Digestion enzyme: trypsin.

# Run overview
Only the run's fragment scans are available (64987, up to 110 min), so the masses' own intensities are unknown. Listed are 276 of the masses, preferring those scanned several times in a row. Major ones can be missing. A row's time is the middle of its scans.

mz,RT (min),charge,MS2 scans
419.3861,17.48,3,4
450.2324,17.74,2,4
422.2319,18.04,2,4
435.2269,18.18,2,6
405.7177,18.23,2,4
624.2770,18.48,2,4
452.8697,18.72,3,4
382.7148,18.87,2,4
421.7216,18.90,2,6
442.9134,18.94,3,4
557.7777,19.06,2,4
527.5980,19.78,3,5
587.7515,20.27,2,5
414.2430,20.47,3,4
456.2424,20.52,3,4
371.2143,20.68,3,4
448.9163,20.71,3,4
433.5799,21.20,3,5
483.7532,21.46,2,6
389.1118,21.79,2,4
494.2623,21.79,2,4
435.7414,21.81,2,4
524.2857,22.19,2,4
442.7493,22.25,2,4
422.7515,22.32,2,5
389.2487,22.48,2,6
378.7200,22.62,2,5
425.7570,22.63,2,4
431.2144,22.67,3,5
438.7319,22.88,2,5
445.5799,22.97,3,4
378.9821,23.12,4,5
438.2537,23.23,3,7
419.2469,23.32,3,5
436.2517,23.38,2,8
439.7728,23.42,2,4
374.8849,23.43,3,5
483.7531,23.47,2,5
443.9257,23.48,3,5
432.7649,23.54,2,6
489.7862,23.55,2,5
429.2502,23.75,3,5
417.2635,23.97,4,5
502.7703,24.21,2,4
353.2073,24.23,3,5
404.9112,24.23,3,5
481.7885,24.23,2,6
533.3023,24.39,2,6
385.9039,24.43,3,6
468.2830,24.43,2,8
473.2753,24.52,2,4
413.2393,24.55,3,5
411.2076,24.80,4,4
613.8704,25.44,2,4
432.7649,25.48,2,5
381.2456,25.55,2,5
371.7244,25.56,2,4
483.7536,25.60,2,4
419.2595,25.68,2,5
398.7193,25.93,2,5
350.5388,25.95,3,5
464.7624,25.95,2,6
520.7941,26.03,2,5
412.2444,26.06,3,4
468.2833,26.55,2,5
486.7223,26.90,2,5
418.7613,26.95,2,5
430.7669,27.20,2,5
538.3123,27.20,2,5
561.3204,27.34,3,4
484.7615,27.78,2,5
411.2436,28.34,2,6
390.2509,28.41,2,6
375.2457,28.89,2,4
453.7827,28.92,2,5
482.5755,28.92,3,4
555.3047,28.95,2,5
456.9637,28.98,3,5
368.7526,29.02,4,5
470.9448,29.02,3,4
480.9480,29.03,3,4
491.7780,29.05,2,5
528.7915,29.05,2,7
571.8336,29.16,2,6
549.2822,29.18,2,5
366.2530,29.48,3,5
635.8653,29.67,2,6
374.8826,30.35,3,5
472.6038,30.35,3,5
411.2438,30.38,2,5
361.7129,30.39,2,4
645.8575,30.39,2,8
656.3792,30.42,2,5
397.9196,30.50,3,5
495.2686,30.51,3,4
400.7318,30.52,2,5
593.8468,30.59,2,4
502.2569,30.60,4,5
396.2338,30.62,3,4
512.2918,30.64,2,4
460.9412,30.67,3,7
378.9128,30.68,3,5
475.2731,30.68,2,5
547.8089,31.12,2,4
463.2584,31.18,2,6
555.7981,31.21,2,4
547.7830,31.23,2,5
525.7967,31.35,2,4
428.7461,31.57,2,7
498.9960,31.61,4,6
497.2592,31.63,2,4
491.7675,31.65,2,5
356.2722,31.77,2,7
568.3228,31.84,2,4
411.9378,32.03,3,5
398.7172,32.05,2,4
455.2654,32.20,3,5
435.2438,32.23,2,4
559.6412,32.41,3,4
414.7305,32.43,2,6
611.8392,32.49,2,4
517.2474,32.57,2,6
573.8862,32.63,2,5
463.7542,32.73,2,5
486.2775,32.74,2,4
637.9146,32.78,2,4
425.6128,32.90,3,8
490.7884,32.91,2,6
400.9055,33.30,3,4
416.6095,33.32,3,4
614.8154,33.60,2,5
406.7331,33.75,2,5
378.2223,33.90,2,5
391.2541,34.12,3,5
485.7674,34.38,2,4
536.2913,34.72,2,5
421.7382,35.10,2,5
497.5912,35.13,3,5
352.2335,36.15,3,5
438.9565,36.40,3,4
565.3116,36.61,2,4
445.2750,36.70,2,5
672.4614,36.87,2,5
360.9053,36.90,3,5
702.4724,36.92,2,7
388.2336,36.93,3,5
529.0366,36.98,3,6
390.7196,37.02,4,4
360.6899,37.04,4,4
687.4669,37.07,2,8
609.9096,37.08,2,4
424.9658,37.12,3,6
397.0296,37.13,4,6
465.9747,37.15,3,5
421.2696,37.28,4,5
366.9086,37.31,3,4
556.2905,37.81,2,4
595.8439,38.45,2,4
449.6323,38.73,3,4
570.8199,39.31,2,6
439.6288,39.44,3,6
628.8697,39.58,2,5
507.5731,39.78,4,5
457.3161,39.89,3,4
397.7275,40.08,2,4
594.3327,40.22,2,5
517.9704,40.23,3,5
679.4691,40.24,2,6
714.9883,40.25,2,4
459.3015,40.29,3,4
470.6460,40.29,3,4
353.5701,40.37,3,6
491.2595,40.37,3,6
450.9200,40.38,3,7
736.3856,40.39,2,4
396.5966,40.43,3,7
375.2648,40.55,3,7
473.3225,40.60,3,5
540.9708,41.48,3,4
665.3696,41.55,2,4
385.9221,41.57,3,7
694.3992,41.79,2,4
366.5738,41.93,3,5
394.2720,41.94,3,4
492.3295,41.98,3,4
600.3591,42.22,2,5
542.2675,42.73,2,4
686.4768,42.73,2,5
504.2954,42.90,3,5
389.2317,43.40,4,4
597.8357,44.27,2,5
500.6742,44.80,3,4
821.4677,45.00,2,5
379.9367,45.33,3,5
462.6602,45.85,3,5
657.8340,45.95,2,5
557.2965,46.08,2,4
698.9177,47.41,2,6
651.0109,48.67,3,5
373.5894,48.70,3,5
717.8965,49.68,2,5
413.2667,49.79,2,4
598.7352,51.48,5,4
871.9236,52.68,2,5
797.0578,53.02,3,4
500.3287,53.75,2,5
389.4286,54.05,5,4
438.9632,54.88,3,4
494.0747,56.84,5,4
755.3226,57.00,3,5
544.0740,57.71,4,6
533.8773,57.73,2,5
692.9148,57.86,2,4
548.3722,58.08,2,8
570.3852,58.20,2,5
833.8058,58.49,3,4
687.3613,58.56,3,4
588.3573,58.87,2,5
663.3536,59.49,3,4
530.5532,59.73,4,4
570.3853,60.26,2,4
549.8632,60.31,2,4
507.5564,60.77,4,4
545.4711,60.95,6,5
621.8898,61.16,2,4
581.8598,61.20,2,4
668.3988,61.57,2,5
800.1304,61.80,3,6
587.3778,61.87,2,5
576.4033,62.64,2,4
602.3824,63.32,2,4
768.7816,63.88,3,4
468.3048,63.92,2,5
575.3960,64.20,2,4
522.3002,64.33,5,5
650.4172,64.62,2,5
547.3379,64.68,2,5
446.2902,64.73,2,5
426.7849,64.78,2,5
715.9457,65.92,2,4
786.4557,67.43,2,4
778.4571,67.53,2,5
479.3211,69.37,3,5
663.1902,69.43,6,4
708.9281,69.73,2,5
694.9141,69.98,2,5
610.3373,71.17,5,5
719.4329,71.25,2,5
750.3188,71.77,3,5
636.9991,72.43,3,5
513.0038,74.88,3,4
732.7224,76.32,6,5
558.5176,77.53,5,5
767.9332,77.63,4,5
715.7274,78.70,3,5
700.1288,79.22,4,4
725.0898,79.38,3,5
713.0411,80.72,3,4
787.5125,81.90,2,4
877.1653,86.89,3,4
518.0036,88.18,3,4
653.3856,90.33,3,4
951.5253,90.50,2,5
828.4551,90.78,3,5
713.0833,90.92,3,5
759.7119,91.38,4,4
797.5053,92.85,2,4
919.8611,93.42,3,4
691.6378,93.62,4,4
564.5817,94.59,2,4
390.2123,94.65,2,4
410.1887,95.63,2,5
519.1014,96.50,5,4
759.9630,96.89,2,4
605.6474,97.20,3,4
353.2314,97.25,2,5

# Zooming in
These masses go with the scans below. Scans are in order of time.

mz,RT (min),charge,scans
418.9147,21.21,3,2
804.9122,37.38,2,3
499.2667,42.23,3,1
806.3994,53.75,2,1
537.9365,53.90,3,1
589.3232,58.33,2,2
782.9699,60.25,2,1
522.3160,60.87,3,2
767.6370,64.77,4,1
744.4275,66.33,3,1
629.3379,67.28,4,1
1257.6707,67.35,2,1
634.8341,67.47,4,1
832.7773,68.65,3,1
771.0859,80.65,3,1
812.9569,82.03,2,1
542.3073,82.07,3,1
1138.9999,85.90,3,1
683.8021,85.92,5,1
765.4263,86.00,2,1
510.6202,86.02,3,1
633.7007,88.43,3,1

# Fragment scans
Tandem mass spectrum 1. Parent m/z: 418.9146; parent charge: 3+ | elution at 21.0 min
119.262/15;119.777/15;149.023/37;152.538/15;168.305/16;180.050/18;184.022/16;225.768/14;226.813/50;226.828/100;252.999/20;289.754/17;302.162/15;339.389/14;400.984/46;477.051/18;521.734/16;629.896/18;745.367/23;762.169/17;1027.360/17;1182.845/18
Ion assignments: none made
Proposed peptide: unknown

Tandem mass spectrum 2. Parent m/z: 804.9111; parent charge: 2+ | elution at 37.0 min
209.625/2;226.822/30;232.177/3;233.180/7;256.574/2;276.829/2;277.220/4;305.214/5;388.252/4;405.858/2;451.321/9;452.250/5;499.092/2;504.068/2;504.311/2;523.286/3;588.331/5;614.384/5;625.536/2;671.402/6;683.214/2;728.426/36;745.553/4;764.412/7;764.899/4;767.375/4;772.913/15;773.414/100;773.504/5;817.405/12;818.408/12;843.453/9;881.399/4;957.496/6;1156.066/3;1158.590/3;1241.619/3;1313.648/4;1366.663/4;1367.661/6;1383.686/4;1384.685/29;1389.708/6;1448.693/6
Ion assignments:
305.21 → tag ion
451.32 → y1
452.25 → b1
523.29 → b2
588.33 → b3-CH4SO
614.38 → y2
671.40 → y3
728.43 → y4
772.91 → p-CH4SO^2+
817.41 → b5-CH4SO
818.41 → b5-CH4SO M+1
843.45 → y5
881.40 → b5
957.50 → y6
Proposed peptide: [+304.2071]-M[+15.9949]AENN[+0.9840]GGYK[+304.2071]
Conf.: 0.99

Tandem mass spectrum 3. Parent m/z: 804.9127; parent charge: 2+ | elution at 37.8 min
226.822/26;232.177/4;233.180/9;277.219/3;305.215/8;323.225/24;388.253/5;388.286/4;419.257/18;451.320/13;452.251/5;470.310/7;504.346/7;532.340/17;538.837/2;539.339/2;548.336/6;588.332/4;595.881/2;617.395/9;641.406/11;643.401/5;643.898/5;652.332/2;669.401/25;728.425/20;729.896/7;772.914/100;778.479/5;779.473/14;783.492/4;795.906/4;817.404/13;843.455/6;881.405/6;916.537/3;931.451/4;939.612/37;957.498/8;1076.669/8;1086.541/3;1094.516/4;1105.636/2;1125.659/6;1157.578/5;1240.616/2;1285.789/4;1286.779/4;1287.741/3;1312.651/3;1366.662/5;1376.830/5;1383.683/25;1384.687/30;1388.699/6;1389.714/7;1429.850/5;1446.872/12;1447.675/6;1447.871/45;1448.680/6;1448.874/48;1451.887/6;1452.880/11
Same precursor as scan 2. The peaks in common include that scan's b1, b5, y1, y4, y5 and y6.
Ion assignments:
305.22 → tag ion
451.32 → y1
452.25 → b1
588.33 → b3-CH4SO
652.33 → b3
728.43 → y4
772.91 → p-CH4SO^2+
795.91 → p-H2O^2+
817.40 → b5-CH4SO
843.46 → y5
881.41 → b5
931.45 → b7-CH4SO
957.50 → y6
1086.54 → y7
1094.52 → b8-CH4SO
1157.58 → y8
Proposed peptide: [+304.2071]-M[+15.9949]AENN[+0.9840]GGYK[+304.2071]
Conf.: 0.85
Alternatives: another sequence or form, probability 0.15

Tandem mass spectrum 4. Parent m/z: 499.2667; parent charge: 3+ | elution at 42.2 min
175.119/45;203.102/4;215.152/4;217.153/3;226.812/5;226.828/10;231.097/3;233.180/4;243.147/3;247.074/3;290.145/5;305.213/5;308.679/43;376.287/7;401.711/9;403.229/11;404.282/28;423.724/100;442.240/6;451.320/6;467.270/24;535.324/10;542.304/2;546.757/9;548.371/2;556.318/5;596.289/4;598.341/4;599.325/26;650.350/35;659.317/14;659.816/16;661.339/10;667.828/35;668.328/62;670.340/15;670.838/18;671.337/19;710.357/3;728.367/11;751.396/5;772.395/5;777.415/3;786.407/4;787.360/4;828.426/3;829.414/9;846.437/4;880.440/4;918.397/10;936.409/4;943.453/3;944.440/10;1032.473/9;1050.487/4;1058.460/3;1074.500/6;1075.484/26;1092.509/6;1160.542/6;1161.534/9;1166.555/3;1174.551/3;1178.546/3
Ion assignments:
175.12 → y1
203.10 → TE-CO internal
231.10 → TE internal
247.07 → MD internal
290.15 → y2
305.21 → tag ion
308.68 → y5^2+
376.29 → a1
403.23 → y3
404.28 → b1
423.72 → y7^2+
442.24 → GRID internal
535.32 → b2
542.30 → y4-NH3
546.76 → y9^2+
598.34 → y5-H2O
599.33 → y5-NH3
650.35 → b3
661.34 → b9^2+
728.37 → y6-NH3
751.40 → b4
828.43 → y7-H2O
829.41 → y7-NH3
846.44 → y7
880.44 → b5
943.45 → y8-H2O
944.44 → y8-NH3
1074.50 → y9-H2O
1075.48 → y9-NH3
1092.51 → y9
Proposed peptide: [+304.2071]-VMDTEGRIDR
Conf.: 0.99

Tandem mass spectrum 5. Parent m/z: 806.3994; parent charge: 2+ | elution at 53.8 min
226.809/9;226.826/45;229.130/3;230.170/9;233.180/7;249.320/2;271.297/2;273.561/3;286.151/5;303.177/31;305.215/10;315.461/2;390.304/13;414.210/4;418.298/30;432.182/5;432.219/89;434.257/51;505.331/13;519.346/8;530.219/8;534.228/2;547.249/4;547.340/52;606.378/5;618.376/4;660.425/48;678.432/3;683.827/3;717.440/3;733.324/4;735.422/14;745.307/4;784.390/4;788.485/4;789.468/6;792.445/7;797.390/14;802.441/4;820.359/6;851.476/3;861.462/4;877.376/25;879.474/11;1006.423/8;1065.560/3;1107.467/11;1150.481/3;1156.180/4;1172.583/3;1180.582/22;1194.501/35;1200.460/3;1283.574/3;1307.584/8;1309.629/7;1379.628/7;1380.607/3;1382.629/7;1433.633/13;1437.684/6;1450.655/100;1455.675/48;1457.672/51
Ion assignments:
229.13 → y2-NH3
286.15 → y3-NH3
303.18 → y3
305.22 → tag ion
390.30 → a1
414.21 → y4-H2O
418.30 → b1
432.22 → y4
505.33 → b2
530.22 → y5-NH3
547.25 → y5
606.38 → b3
733.32 → y6
735.42 → b4
792.45 → b5
797.39 → p-H2O^2+
820.36 → y7
851.48 → a6
861.46 → b6-H2O
877.38 → y8
879.47 → b6
1006.42 → y9
1065.56 → b7
1107.47 → y10
1180.58 → b8
1194.50 → y11
1309.63 → b9
1437.68 → b11
Proposed peptide: [+304.2071]-LSTEGSWDEGAR
Conf.: 0.99

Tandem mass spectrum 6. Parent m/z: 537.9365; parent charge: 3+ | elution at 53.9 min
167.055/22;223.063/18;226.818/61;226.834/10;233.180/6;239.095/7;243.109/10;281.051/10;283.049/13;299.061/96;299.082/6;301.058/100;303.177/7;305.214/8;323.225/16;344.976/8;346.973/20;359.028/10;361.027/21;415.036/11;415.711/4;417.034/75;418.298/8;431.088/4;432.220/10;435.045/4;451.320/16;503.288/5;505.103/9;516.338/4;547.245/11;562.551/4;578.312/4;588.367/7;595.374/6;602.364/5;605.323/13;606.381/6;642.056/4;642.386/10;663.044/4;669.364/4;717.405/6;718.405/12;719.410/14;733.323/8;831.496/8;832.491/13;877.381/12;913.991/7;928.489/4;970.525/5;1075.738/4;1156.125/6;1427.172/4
Same neutral mass as scan 5, in a different charge state and at about the same time. The peaks in common include that scan's b1, b3, y3, y4, y5, y6 and y8.
Ion assignments:
303.18 → y3
305.21 → tag ion
418.30 → b1
432.22 → y4
547.25 → y5
588.37 → b3-H2O
606.38 → b3
717.41 → b4-H2O
733.32 → y6
877.38 → y8
Proposed peptide: [+304.2071]-LSTEGSWDEGAR
Conf.: 0.90

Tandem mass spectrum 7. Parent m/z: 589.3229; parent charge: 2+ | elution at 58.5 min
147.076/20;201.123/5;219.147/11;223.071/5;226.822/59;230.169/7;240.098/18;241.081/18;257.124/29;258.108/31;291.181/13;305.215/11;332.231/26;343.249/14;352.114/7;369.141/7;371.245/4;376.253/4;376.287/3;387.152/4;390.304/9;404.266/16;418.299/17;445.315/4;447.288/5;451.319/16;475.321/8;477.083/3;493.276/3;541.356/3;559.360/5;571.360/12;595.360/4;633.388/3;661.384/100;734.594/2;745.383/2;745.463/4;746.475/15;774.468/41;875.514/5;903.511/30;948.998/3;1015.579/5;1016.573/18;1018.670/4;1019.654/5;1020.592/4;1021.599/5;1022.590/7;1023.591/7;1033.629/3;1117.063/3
Ion assignments:
147.08 → y1
257.12 → y2-H2O
258.11 → y2-NH3
305.22 → tag ion
387.15 → y3-NH3
390.30 → a1
418.30 → b1
475.32 → b2
633.39 → a4
661.38 → b4
746.48 → a5
774.47 → b5
875.51 → a6
903.51 → b6
Proposed peptide: [+304.2071]-IGDALEQQ
Conf.: 0.98

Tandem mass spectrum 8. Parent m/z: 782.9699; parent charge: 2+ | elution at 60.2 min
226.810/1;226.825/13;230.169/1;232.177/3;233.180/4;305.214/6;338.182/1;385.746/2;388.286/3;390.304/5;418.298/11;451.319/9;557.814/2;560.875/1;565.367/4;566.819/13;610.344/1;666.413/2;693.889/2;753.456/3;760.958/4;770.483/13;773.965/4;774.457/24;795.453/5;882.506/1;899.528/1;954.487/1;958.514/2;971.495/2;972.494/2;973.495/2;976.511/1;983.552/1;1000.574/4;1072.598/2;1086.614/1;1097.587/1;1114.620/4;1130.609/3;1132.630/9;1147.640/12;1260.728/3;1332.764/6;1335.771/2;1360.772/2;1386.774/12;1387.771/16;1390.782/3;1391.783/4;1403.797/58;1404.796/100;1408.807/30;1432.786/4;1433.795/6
Ion assignments:
305.21 → tag ion
390.30 → a1
418.30 → b1
451.32 → y1
557.81 → b6^2+
565.37 → b2
666.41 → b3
753.46 → y3-NH3
770.48 → y3
773.97 → p-H2O^2+
774.46 → p-NH3^2+
795.45 → b4
882.51 → y4-NH3
899.53 → y4
958.51 → b5
983.55 → y5-NH3
1000.57 → y5
1097.59 → b6-NH3
1114.62 → b6
1130.61 → y6-NH3
1147.64 → y6
Proposed peptide: [+304.2071]-IFTEYRK[+304.2071]
Conf.: 0.99

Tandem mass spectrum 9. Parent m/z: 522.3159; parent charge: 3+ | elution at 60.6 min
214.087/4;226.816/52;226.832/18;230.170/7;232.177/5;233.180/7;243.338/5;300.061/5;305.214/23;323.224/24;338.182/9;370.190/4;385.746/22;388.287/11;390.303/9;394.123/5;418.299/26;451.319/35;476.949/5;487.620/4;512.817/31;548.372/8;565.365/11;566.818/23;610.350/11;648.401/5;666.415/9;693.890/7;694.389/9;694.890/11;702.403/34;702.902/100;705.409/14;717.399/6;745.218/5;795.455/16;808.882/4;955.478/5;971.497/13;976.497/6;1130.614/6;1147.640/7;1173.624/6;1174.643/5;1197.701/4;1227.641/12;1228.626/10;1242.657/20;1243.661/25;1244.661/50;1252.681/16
Same neutral mass as scan 8, in a different charge state and at about the same time. Recurring here: scan 8's b1, b2, b3, b4, y1 and y6.
Ion assignments:
305.21 → tag ion
385.75 → y3^2+
390.30 → a1
418.30 → b1
451.32 → y1
565.37 → b2
648.40 → b3-H2O
666.42 → b3
795.46 → b4
1130.61 → y6-NH3
1147.64 → y6
Proposed peptide: [+304.2071]-IFTEYRK[+304.2071]
Conf.: 0.90

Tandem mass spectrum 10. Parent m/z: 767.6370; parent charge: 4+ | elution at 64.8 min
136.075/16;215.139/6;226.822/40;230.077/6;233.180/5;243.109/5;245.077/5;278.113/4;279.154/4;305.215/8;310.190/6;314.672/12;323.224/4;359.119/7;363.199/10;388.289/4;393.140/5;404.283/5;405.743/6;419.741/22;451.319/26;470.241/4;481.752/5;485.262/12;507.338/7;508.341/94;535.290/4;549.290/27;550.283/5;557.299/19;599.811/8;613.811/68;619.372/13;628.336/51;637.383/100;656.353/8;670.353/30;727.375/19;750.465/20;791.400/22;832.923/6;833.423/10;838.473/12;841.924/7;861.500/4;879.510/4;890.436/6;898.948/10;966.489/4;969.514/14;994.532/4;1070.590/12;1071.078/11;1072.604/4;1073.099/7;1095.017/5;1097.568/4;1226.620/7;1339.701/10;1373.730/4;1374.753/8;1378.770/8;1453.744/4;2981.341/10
Ion assignments:
136.08 → imm Y
230.08 → ND internal
243.11 → NQ internal
245.08 → DE internal
278.11 → YN internal
279.15 → b2^2+
305.22 → tag ion
310.19 → y3-H2O^2+
314.67 → b3^2+
359.12 → NDE internal
363.20 → b4^2+
393.14 → YND internal
419.74 → b5^2+
451.32 → y1
470.24 → PLMQ internal
485.26 → b6^2+
508.34 → y2
549.29 → b7^2+
557.30 → b2
613.81 → b8^2+
619.37 → y3-H2O
628.34 → b3
637.38 → y3
670.35 → b9^2+
727.38 → b10^2+
750.47 → y4
791.40 → b11^2+
832.92 → b12-H2O^2+
833.42 → b12-H2O^2+ M+1
838.47 → b5
841.92 → b12^2+
861.50 → y5-H2O
879.51 → y5
890.44 → b14-NH3^2+
898.95 → b14^2+
969.51 → b6
994.53 → y6
1095.02 → b17^2+
1097.57 → b7
1226.62 → b8
1339.70 → b9
1453.74 → b10
Proposed peptide: [+304.2071]-DHAPLMQEINQTGGYNDEIEGK[+304.2071]
Conf.: 0.99

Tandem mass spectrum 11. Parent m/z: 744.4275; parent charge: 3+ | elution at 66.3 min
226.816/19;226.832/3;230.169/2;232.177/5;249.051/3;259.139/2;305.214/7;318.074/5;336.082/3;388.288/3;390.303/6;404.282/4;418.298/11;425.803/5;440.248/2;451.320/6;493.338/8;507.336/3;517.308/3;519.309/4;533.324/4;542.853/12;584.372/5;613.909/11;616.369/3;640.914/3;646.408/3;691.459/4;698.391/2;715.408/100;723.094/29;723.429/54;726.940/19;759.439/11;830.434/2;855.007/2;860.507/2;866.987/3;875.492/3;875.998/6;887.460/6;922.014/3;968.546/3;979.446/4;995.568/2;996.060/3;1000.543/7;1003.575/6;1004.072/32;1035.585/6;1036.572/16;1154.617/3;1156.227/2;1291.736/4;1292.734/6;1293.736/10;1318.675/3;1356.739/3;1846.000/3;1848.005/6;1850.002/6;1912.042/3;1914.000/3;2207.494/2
Ion assignments:
259.14 → y2-NH3
305.21 → tag ion
390.30 → a1
418.30 → b1
425.80 → b2^2+
440.25 → PTGAL internal
507.34 → b3^2+
517.31 → y5
542.85 → b4^2+
616.37 → b5^2+
715.41 → y7
723.09 → p-CH4SO^3+
723.43 → p-CH4SO^3+ M+1
830.43 → y8
887.46 → y9
922.01 → b12^2+
1000.54 → y10
1154.62 → y12-CH4SO
Proposed peptide: [+304.2071]-IK[+304.2071]YAM[+15.9949]IGDPTGALTR
Conf.: 0.99

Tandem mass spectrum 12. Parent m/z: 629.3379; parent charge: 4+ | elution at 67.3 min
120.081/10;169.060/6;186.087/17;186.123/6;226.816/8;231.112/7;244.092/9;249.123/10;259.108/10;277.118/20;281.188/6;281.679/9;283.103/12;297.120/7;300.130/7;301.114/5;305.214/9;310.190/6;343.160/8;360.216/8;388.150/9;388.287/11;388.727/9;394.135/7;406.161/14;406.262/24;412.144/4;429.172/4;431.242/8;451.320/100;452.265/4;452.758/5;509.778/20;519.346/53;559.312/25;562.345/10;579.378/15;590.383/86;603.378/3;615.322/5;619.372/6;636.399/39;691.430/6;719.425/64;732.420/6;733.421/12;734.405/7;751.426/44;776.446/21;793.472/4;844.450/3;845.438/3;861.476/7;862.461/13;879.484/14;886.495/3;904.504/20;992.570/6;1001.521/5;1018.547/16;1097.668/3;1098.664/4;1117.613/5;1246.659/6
Ion assignments:
120.08 → imm F
186.09 → GQ internal
244.09 → QD internal
249.12 → EF-CO internal
259.11 → EF-H2O internal
277.12 → EF internal
281.68 → y2-NH3^2+
300.13 → GQN internal
301.11 → QDG internal
305.21 → tag ion
310.19 → y3-NH3^2+
343.16 → NVE internal
388.15 → EFE-H2O internal
406.16 → EFE internal
406.26 → b1
429.17 → EGQN internal
431.24 → y5-H2O^2+
451.32 → y1
519.35 → b2
579.38 → y2
590.38 → b3
619.37 → y3-NH3
636.40 → y3
691.43 → a4
719.43 → b4
733.42 → y4-H2O
734.41 → y4-NH3
751.43 → y4
776.45 → b5
861.48 → y5-H2O
862.46 → y5-NH3
879.48 → y5
886.50 → b6-H2O
904.50 → b6
992.57 → y6
1001.52 → b7-NH3
1018.55 → b7
1117.61 → b8
1246.66 → b9
Proposed peptide: [+304.2071]-TLAEGQNVEFEIQDGQK[+304.2071]
Conf.: 0.99

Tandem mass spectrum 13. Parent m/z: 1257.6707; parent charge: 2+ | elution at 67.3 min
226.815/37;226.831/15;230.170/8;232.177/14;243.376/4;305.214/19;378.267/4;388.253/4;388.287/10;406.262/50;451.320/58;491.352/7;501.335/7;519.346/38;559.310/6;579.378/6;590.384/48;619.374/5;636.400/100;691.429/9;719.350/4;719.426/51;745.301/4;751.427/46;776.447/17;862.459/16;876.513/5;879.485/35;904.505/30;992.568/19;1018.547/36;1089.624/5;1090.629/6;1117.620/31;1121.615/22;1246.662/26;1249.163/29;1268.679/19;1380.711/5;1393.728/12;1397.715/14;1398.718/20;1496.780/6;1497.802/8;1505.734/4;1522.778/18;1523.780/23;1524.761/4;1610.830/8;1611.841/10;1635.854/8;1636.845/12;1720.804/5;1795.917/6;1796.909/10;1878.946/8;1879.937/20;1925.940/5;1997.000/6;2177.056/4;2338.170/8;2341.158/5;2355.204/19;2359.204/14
Same neutral mass as scan 12, in a different charge state and at about the same time. The peaks in common include scan 12's b8, b9, y1, y2, y3, y4, y5 and y6.
Ion assignments:
305.21 → tag ion
378.27 → a1
406.26 → b1
451.32 → y1
491.35 → a2
501.34 → b2-H2O
519.35 → b2
579.38 → y2
590.38 → b3
619.37 → y3-NH3
636.40 → y3
691.43 → a4
719.43 → b4
751.43 → y4
776.45 → b5
862.46 → y5-NH3
876.51 → a6
879.49 → y5
904.51 → b6
992.57 → y6
1018.55 → b7
1089.62 → a8
1090.63 → a8 M+1
1117.62 → b8
1121.62 → y7
1246.66 → b9
1249.16 → p-NH3^2+
1268.68 → y8
1393.73 → b10
1397.72 → y9
1398.72 → y9 M+1
1496.78 → y10
1505.73 → b11-NH3
1522.78 → b11
1523.78 → b11 M+1
1610.83 → y11
1611.84 → y11 M+1
1635.85 → b12
1636.85 → b12 M+1
1795.92 → y13
1796.91 → y13 M+1
1878.95 → b14
Proposed peptide: [+304.2071]-TLAEGQNVEFEIQDGQK[+304.2071]
Conf.: 0.99

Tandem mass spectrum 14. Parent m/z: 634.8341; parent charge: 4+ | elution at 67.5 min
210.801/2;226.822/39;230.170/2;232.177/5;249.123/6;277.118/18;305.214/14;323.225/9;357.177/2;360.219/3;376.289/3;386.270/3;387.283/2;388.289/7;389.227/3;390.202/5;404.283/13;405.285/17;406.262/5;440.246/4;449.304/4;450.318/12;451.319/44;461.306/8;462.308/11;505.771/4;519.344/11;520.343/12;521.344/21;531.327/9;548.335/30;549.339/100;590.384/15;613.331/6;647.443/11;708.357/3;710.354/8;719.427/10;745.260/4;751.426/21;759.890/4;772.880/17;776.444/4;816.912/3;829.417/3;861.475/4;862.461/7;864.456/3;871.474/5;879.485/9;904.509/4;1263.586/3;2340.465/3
Compared with scan 13, the neutral mass is about 21.98 Da heavier. The peaks in common include that scan's b2, b3, b4, b5, b6, y1, y4 and y5.
Ion assignments:
305.21 → tag ion
357.18 → IQD internal
390.20 → FEI internal
406.26 → b1
440.25 → y5^2+
451.32 → y1
519.34 → b2
590.38 → b3
710.35 → y9^2+
719.43 → b4
751.43 → y4
759.89 → y10^2+
776.44 → b5
816.91 → y11^2+
861.48 → y5-H2O
862.46 → y5-NH3
879.49 → y5
904.51 → b6
Proposed peptide: [+304.2071]-TLAEGQNVEFEIQDGQK[+304.2071] plus a sodium ion in place of a proton (+21.982 Da), site not determined
Conf.: 0.90

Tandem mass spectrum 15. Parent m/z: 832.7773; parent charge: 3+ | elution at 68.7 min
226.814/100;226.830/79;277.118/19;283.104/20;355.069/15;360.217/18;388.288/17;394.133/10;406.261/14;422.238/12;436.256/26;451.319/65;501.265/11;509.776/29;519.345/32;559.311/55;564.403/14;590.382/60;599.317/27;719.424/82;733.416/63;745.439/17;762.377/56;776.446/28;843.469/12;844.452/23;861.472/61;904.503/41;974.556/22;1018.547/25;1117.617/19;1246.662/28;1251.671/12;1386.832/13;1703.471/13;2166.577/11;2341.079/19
Relative to scan 12, the neutral mass is about 18.01 Da lighter. Recurring here: that scan's b3, b4, b5, b6, b7, b8, b9 and y1. Moved by the same mass: scan 12's y4 to 733.42, y5 to 861.47, y6 to 974.56.
Ion assignments:
277.12 → EF internal
283.10 → QD[-18.0106]G internal
406.26 → b1
422.24 → y5-H2O^2+
451.32 → y1
519.35 → b2
590.38 → b3
719.42 → b4
733.42 → y4
776.45 → b5
843.47 → y5-H2O
844.45 → y5-NH3
861.47 → y5
904.50 → b6
974.56 → y6
1018.55 → b7
1117.62 → b8
1246.66 → b9
Proposed peptide: [+304.2071]-TLAEGQNVEFEIQD[-18.0106]GQK[+304.2071]
Conf.: 0.85
Alternatives: another sequence or form, probability 0.15

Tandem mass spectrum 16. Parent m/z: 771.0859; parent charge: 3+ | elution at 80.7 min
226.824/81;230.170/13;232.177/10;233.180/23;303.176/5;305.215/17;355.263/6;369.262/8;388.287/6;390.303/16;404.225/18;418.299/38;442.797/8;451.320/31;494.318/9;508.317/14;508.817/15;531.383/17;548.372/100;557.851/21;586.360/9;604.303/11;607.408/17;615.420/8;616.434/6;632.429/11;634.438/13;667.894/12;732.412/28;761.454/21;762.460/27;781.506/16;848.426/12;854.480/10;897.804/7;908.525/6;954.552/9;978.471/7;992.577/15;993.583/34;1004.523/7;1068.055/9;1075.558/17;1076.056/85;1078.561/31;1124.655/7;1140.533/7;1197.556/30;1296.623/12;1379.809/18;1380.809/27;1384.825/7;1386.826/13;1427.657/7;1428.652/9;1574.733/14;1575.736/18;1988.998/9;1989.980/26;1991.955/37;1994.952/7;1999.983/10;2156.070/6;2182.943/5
Ion assignments:
303.18 → y2
305.22 → tag ion
369.26 → b1^2+
404.23 → y3
442.80 → b2^2+
508.32 → b3^2+
508.82 → b3^2+ M+1
557.85 → b4^2+
586.36 → b5^2+
604.30 → y5
667.89 → b6^2+
732.41 → b7^2+
848.43 → y7
854.48 → b9^2+
1140.53 → y9
1197.56 → y10
1296.62 → y11
1427.66 → y12
1428.65 → y12 M+1
1574.73 → y13
1575.74 → y13 M+1
Proposed peptide: [+304.2071]-K[+304.2071]FMVGYEMLAETQR
Conf.: 0.99

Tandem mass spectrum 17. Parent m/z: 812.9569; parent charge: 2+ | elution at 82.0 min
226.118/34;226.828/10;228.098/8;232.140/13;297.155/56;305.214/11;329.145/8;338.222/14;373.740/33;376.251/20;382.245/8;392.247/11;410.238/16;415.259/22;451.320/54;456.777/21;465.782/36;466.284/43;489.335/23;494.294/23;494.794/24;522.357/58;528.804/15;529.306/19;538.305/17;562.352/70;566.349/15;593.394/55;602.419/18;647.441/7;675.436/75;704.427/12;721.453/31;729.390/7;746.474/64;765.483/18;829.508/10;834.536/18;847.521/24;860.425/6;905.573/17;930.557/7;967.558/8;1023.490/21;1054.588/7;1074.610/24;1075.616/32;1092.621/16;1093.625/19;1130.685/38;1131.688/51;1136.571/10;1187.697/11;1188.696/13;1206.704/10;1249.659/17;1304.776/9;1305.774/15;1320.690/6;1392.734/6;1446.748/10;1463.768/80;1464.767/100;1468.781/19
Ion assignments:
232.14 → y2
305.21 → tag ion
376.25 → b1
489.34 → b2
602.42 → b3
729.39 → y7
765.48 → b4
860.43 → y8
967.56 → b6
1023.49 → y9
1054.59 → b7
1136.57 → y10
1249.66 → y11
Proposed peptide: [+304.2071]-ALIYMASLPEGR
Conf.: 0.90
Apparently also in the isolation window: [+304.2071]-SVAIATTGSLVPQALQAAK[+304.2071] (3+), giving y1 451.32, y2 522.36, b3 562.35, y3 593.39, b4 675.44, y4 721.45, b5 746.47, y5 834.54, b6 847.52, y6 905.57, b9 1092.62, y8 1130.69, b11 1304.78

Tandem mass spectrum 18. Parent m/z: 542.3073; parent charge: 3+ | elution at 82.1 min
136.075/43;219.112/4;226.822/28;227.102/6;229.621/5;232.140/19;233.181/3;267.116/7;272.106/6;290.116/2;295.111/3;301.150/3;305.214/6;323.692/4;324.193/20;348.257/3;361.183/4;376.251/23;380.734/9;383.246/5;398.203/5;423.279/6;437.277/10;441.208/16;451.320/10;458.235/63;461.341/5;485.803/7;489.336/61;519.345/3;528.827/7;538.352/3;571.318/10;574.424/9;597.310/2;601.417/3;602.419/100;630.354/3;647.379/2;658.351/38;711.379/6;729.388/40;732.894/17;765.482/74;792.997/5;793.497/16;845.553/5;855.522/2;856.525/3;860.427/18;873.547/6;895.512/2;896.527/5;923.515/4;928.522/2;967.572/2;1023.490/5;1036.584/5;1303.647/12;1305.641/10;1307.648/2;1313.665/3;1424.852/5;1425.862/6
Same neutral mass as scan 17, at another charge and at about the same time. Shared peaks include that scan's b1, b2, b3, b4, y2, y7, y8 and y9.
Ion assignments:
136.08 → imm Y
227.10 → PE internal
229.62 → y4^2+
232.14 → y2
267.12 → YM-CO internal
272.11 → MAS-H2O internal
290.12 → MAS internal
295.11 → YM internal
305.21 → tag ion
348.26 → a1
361.18 → y3
376.25 → b1
441.21 → y4-NH3
458.24 → y4
461.34 → a2
489.34 → b2
571.32 → y5
574.42 → a3
602.42 → b3
658.35 → y6
711.38 → y7-H2O
729.39 → y7
765.48 → b4
860.43 → y8
896.53 → b5
1023.49 → y9
1036.58 → b7-H2O
Proposed peptide: [+304.2071]-ALIYMASLPEGR
Conf.: 0.99

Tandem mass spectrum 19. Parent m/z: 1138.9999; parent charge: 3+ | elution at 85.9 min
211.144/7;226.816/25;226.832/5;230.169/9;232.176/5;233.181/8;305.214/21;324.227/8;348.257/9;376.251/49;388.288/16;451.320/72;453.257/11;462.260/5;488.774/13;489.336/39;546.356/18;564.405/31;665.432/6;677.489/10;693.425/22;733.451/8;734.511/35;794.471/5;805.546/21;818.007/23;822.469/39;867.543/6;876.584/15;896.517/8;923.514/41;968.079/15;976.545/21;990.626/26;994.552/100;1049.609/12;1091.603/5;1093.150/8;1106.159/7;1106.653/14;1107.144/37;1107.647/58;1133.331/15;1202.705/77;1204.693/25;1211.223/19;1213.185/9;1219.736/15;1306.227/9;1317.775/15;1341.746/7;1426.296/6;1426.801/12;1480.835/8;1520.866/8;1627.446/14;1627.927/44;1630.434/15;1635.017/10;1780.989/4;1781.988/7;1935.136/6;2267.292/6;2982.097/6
Ion assignments:
211.14 → PI internal
305.21 → tag ion
324.23 → PIL internal
348.26 → a1
376.25 → b1
451.32 → y1
489.34 → b2
546.36 → b3
564.41 → y2
665.43 → a4
677.49 → y3
693.43 → b4
734.51 → y4
794.47 → a5
805.55 → y5
818.01 → y10^2+
822.47 → b5
867.54 → y11^2+
876.58 → y6
923.51 → b6
968.08 → y14^2+
976.55 → b7-H2O
990.63 → y7
994.55 → b7
1049.61 → y15^2+
1091.60 → b8
1106.16 → y16^2+
1106.65 → y16^2+ M+1
1107.14 → b16^2+
1107.65 → b16^2+ M+1
1133.33 → p-NH3^3+
1202.71 → y9
1204.69 → b9
1211.22 → y18^2+
1213.19 → b18^2+
1317.78 → b10
1426.30 → b23^2+
1426.80 → y22-NH3^2+
1480.84 → b11
1635.02 → y10
1780.99 → b15
1781.99 → b15 M+1
1935.14 → y14
Proposed peptide: [+304.2071]-ALGFETAPILYGGSVK[+304.2071]PDNAAGLIK[+304.2071]
Conf.: 0.99

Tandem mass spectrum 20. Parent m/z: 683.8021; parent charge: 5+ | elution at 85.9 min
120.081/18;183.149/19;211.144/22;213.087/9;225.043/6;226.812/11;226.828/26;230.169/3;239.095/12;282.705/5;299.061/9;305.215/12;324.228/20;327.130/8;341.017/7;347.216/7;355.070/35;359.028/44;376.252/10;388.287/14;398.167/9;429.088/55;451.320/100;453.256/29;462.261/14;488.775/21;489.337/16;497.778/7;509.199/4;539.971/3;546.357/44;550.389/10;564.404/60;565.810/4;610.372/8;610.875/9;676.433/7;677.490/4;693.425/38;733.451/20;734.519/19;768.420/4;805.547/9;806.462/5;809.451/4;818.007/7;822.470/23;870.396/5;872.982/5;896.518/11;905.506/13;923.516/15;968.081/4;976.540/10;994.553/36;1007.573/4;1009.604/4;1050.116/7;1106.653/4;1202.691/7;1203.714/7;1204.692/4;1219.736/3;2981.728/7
Same neutral mass as scan 19, in a different charge state and at about the same time. Shared peaks include scan 19's b7, b9, y1, y2, y3, y5, y10^2+ and y14^2+.
Ion assignments:
120.08 → imm F
183.15 → PI-CO internal
211.14 → PI internal
213.09 → PD internal
282.71 → y2^2+
305.22 → tag ion
324.23 → PIL internal
327.13 → PDN internal
376.25 → b1
398.17 → PDNA internal
451.32 → y1
489.34 → b2
546.36 → b3
564.40 → y2
676.43 → GSVK[+304.2071] internal
677.49 → y3
693.43 → b4
805.55 → y5
818.01 → y10^2+
822.47 → b5
905.51 → b6-H2O
923.52 → b6
968.08 → y14^2+
976.54 → b7-H2O
994.55 → b7
1204.69 → b9
Proposed peptide: [+304.2071]-ALGFETAPILYGGSVK[+304.2071]PDNAAGLIK[+304.2071]
Conf.: 0.99

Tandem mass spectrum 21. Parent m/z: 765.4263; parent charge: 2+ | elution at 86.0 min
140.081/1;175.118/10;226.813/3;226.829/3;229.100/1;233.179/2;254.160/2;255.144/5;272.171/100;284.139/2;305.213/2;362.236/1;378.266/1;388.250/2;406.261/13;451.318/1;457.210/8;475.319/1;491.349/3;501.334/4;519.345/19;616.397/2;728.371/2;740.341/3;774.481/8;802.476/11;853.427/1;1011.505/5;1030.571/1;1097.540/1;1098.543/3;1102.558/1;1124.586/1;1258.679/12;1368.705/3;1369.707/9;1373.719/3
Ion assignments:
175.12 → y1
229.10 → PM internal
254.16 → y2-H2O
255.14 → y2-NH3
272.17 → y2
284.14 → PW internal
305.21 → tag ion
378.27 → a1
406.26 → b1
457.21 → PMLD internal
491.35 → a2
501.33 → b2-H2O
519.35 → b2
616.40 → b3
728.37 → y6
740.34 → PWPMLD internal
774.48 → a4
802.48 → b4
1011.51 → y8
1030.57 → b6
1124.59 → y9
1258.68 → b8
Proposed peptide: [+304.2071]-TLPWPMLDPR
Conf.: 0.99

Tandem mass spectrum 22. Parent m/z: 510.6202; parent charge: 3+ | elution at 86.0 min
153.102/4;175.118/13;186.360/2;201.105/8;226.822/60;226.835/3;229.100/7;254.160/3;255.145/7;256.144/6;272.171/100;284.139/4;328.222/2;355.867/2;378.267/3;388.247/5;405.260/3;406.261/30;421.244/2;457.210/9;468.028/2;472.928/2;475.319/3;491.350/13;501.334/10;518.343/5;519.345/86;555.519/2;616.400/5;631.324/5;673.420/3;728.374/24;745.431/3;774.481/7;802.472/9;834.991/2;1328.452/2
The same neutral mass as scan 21, in a different charge state and at about the same time. Shared peaks include scan 21's b1, b2, b3, b4, y1, y2 and y6.
Ion assignments:
175.12 → y1
201.11 → PM-CO internal
229.10 → PM internal
254.16 → y2-H2O
255.15 → y2-NH3
256.14 → PW-CO internal
272.17 → y2
284.14 → PW internal
378.27 → a1
406.26 → b1
457.21 → PMLD internal
491.35 → a2
501.33 → b2-H2O
519.35 → b2
616.40 → b3
631.32 → y5
728.37 → y6
774.48 → a4
802.47 → b4
Proposed peptide: [+304.2071]-TLPWPMLDPR
Conf.: 0.99

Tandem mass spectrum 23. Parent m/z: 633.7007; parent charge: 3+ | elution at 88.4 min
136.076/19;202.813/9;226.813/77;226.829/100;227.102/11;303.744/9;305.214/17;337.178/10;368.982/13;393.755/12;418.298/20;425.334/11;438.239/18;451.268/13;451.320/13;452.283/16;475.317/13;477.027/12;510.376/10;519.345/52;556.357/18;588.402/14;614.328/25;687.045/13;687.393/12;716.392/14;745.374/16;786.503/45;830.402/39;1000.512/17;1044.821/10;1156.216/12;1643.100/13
Ion assignments:
136.08 → imm Y
305.21 → tag ion
418.30 → b1
451.27 → y3
519.35 → b2
588.40 → a3
614.33 → y4
786.50 → b5
830.40 → y6
1000.51 → y8
Proposed peptide: [+304.2071]-LTPLGIGITDYYIR
Conf.: 0.99

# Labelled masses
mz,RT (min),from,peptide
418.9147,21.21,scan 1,unknown
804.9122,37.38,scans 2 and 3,[+304.2071]-M[+15.9949]AENN[+0.9840]GGYK[+304.2071]
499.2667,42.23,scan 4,[+304.2071]-VMDTEGRIDR
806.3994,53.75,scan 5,[+304.2071]-LSTEGSWDEGAR
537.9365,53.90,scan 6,[+304.2071]-LSTEGSWDEGAR
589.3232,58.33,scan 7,[+304.2071]-IGDALEQQ
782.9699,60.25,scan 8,[+304.2071]-IFTEYRK[+304.2071]
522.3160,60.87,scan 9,[+304.2071]-IFTEYRK[+304.2071]
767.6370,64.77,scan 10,[+304.2071]-DHAPLMQEINQTGGYNDEIEGK[+304.2071]
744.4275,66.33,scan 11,[+304.2071]-IK[+304.2071]YAM[+15.9949]IGDPTGALTR
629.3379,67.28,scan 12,[+304.2071]-TLAEGQNVEFEIQDGQK[+304.2071]
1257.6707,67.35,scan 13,[+304.2071]-TLAEGQNVEFEIQDGQK[+304.2071]
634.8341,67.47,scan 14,[+304.2071]-TLAEGQNVEFEIQDGQK[+304.2071] + a sodium ion in place of a proton (+21.982 Da) (site open)
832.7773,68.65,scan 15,[+304.2071]-TLAEGQNVEFEIQD[-18.0106]GQK[+304.2071]
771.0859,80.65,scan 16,[+304.2071]-K[+304.2071]FMVGYEMLAETQR
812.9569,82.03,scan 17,[+304.2071]-ALIYMASLPEGR
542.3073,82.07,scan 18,[+304.2071]-ALIYMASLPEGR
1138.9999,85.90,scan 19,[+304.2071]-ALGFETAPILYGGSVK[+304.2071]PDNAAGLIK[+304.2071]
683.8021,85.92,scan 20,[+304.2071]-ALGFETAPILYGGSVK[+304.2071]PDNAAGLIK[+304.2071]
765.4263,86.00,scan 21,[+304.2071]-TLPWPMLDPR
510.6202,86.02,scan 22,[+304.2071]-TLPWPMLDPR
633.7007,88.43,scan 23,[+304.2071]-LTPLGIGITDYYIR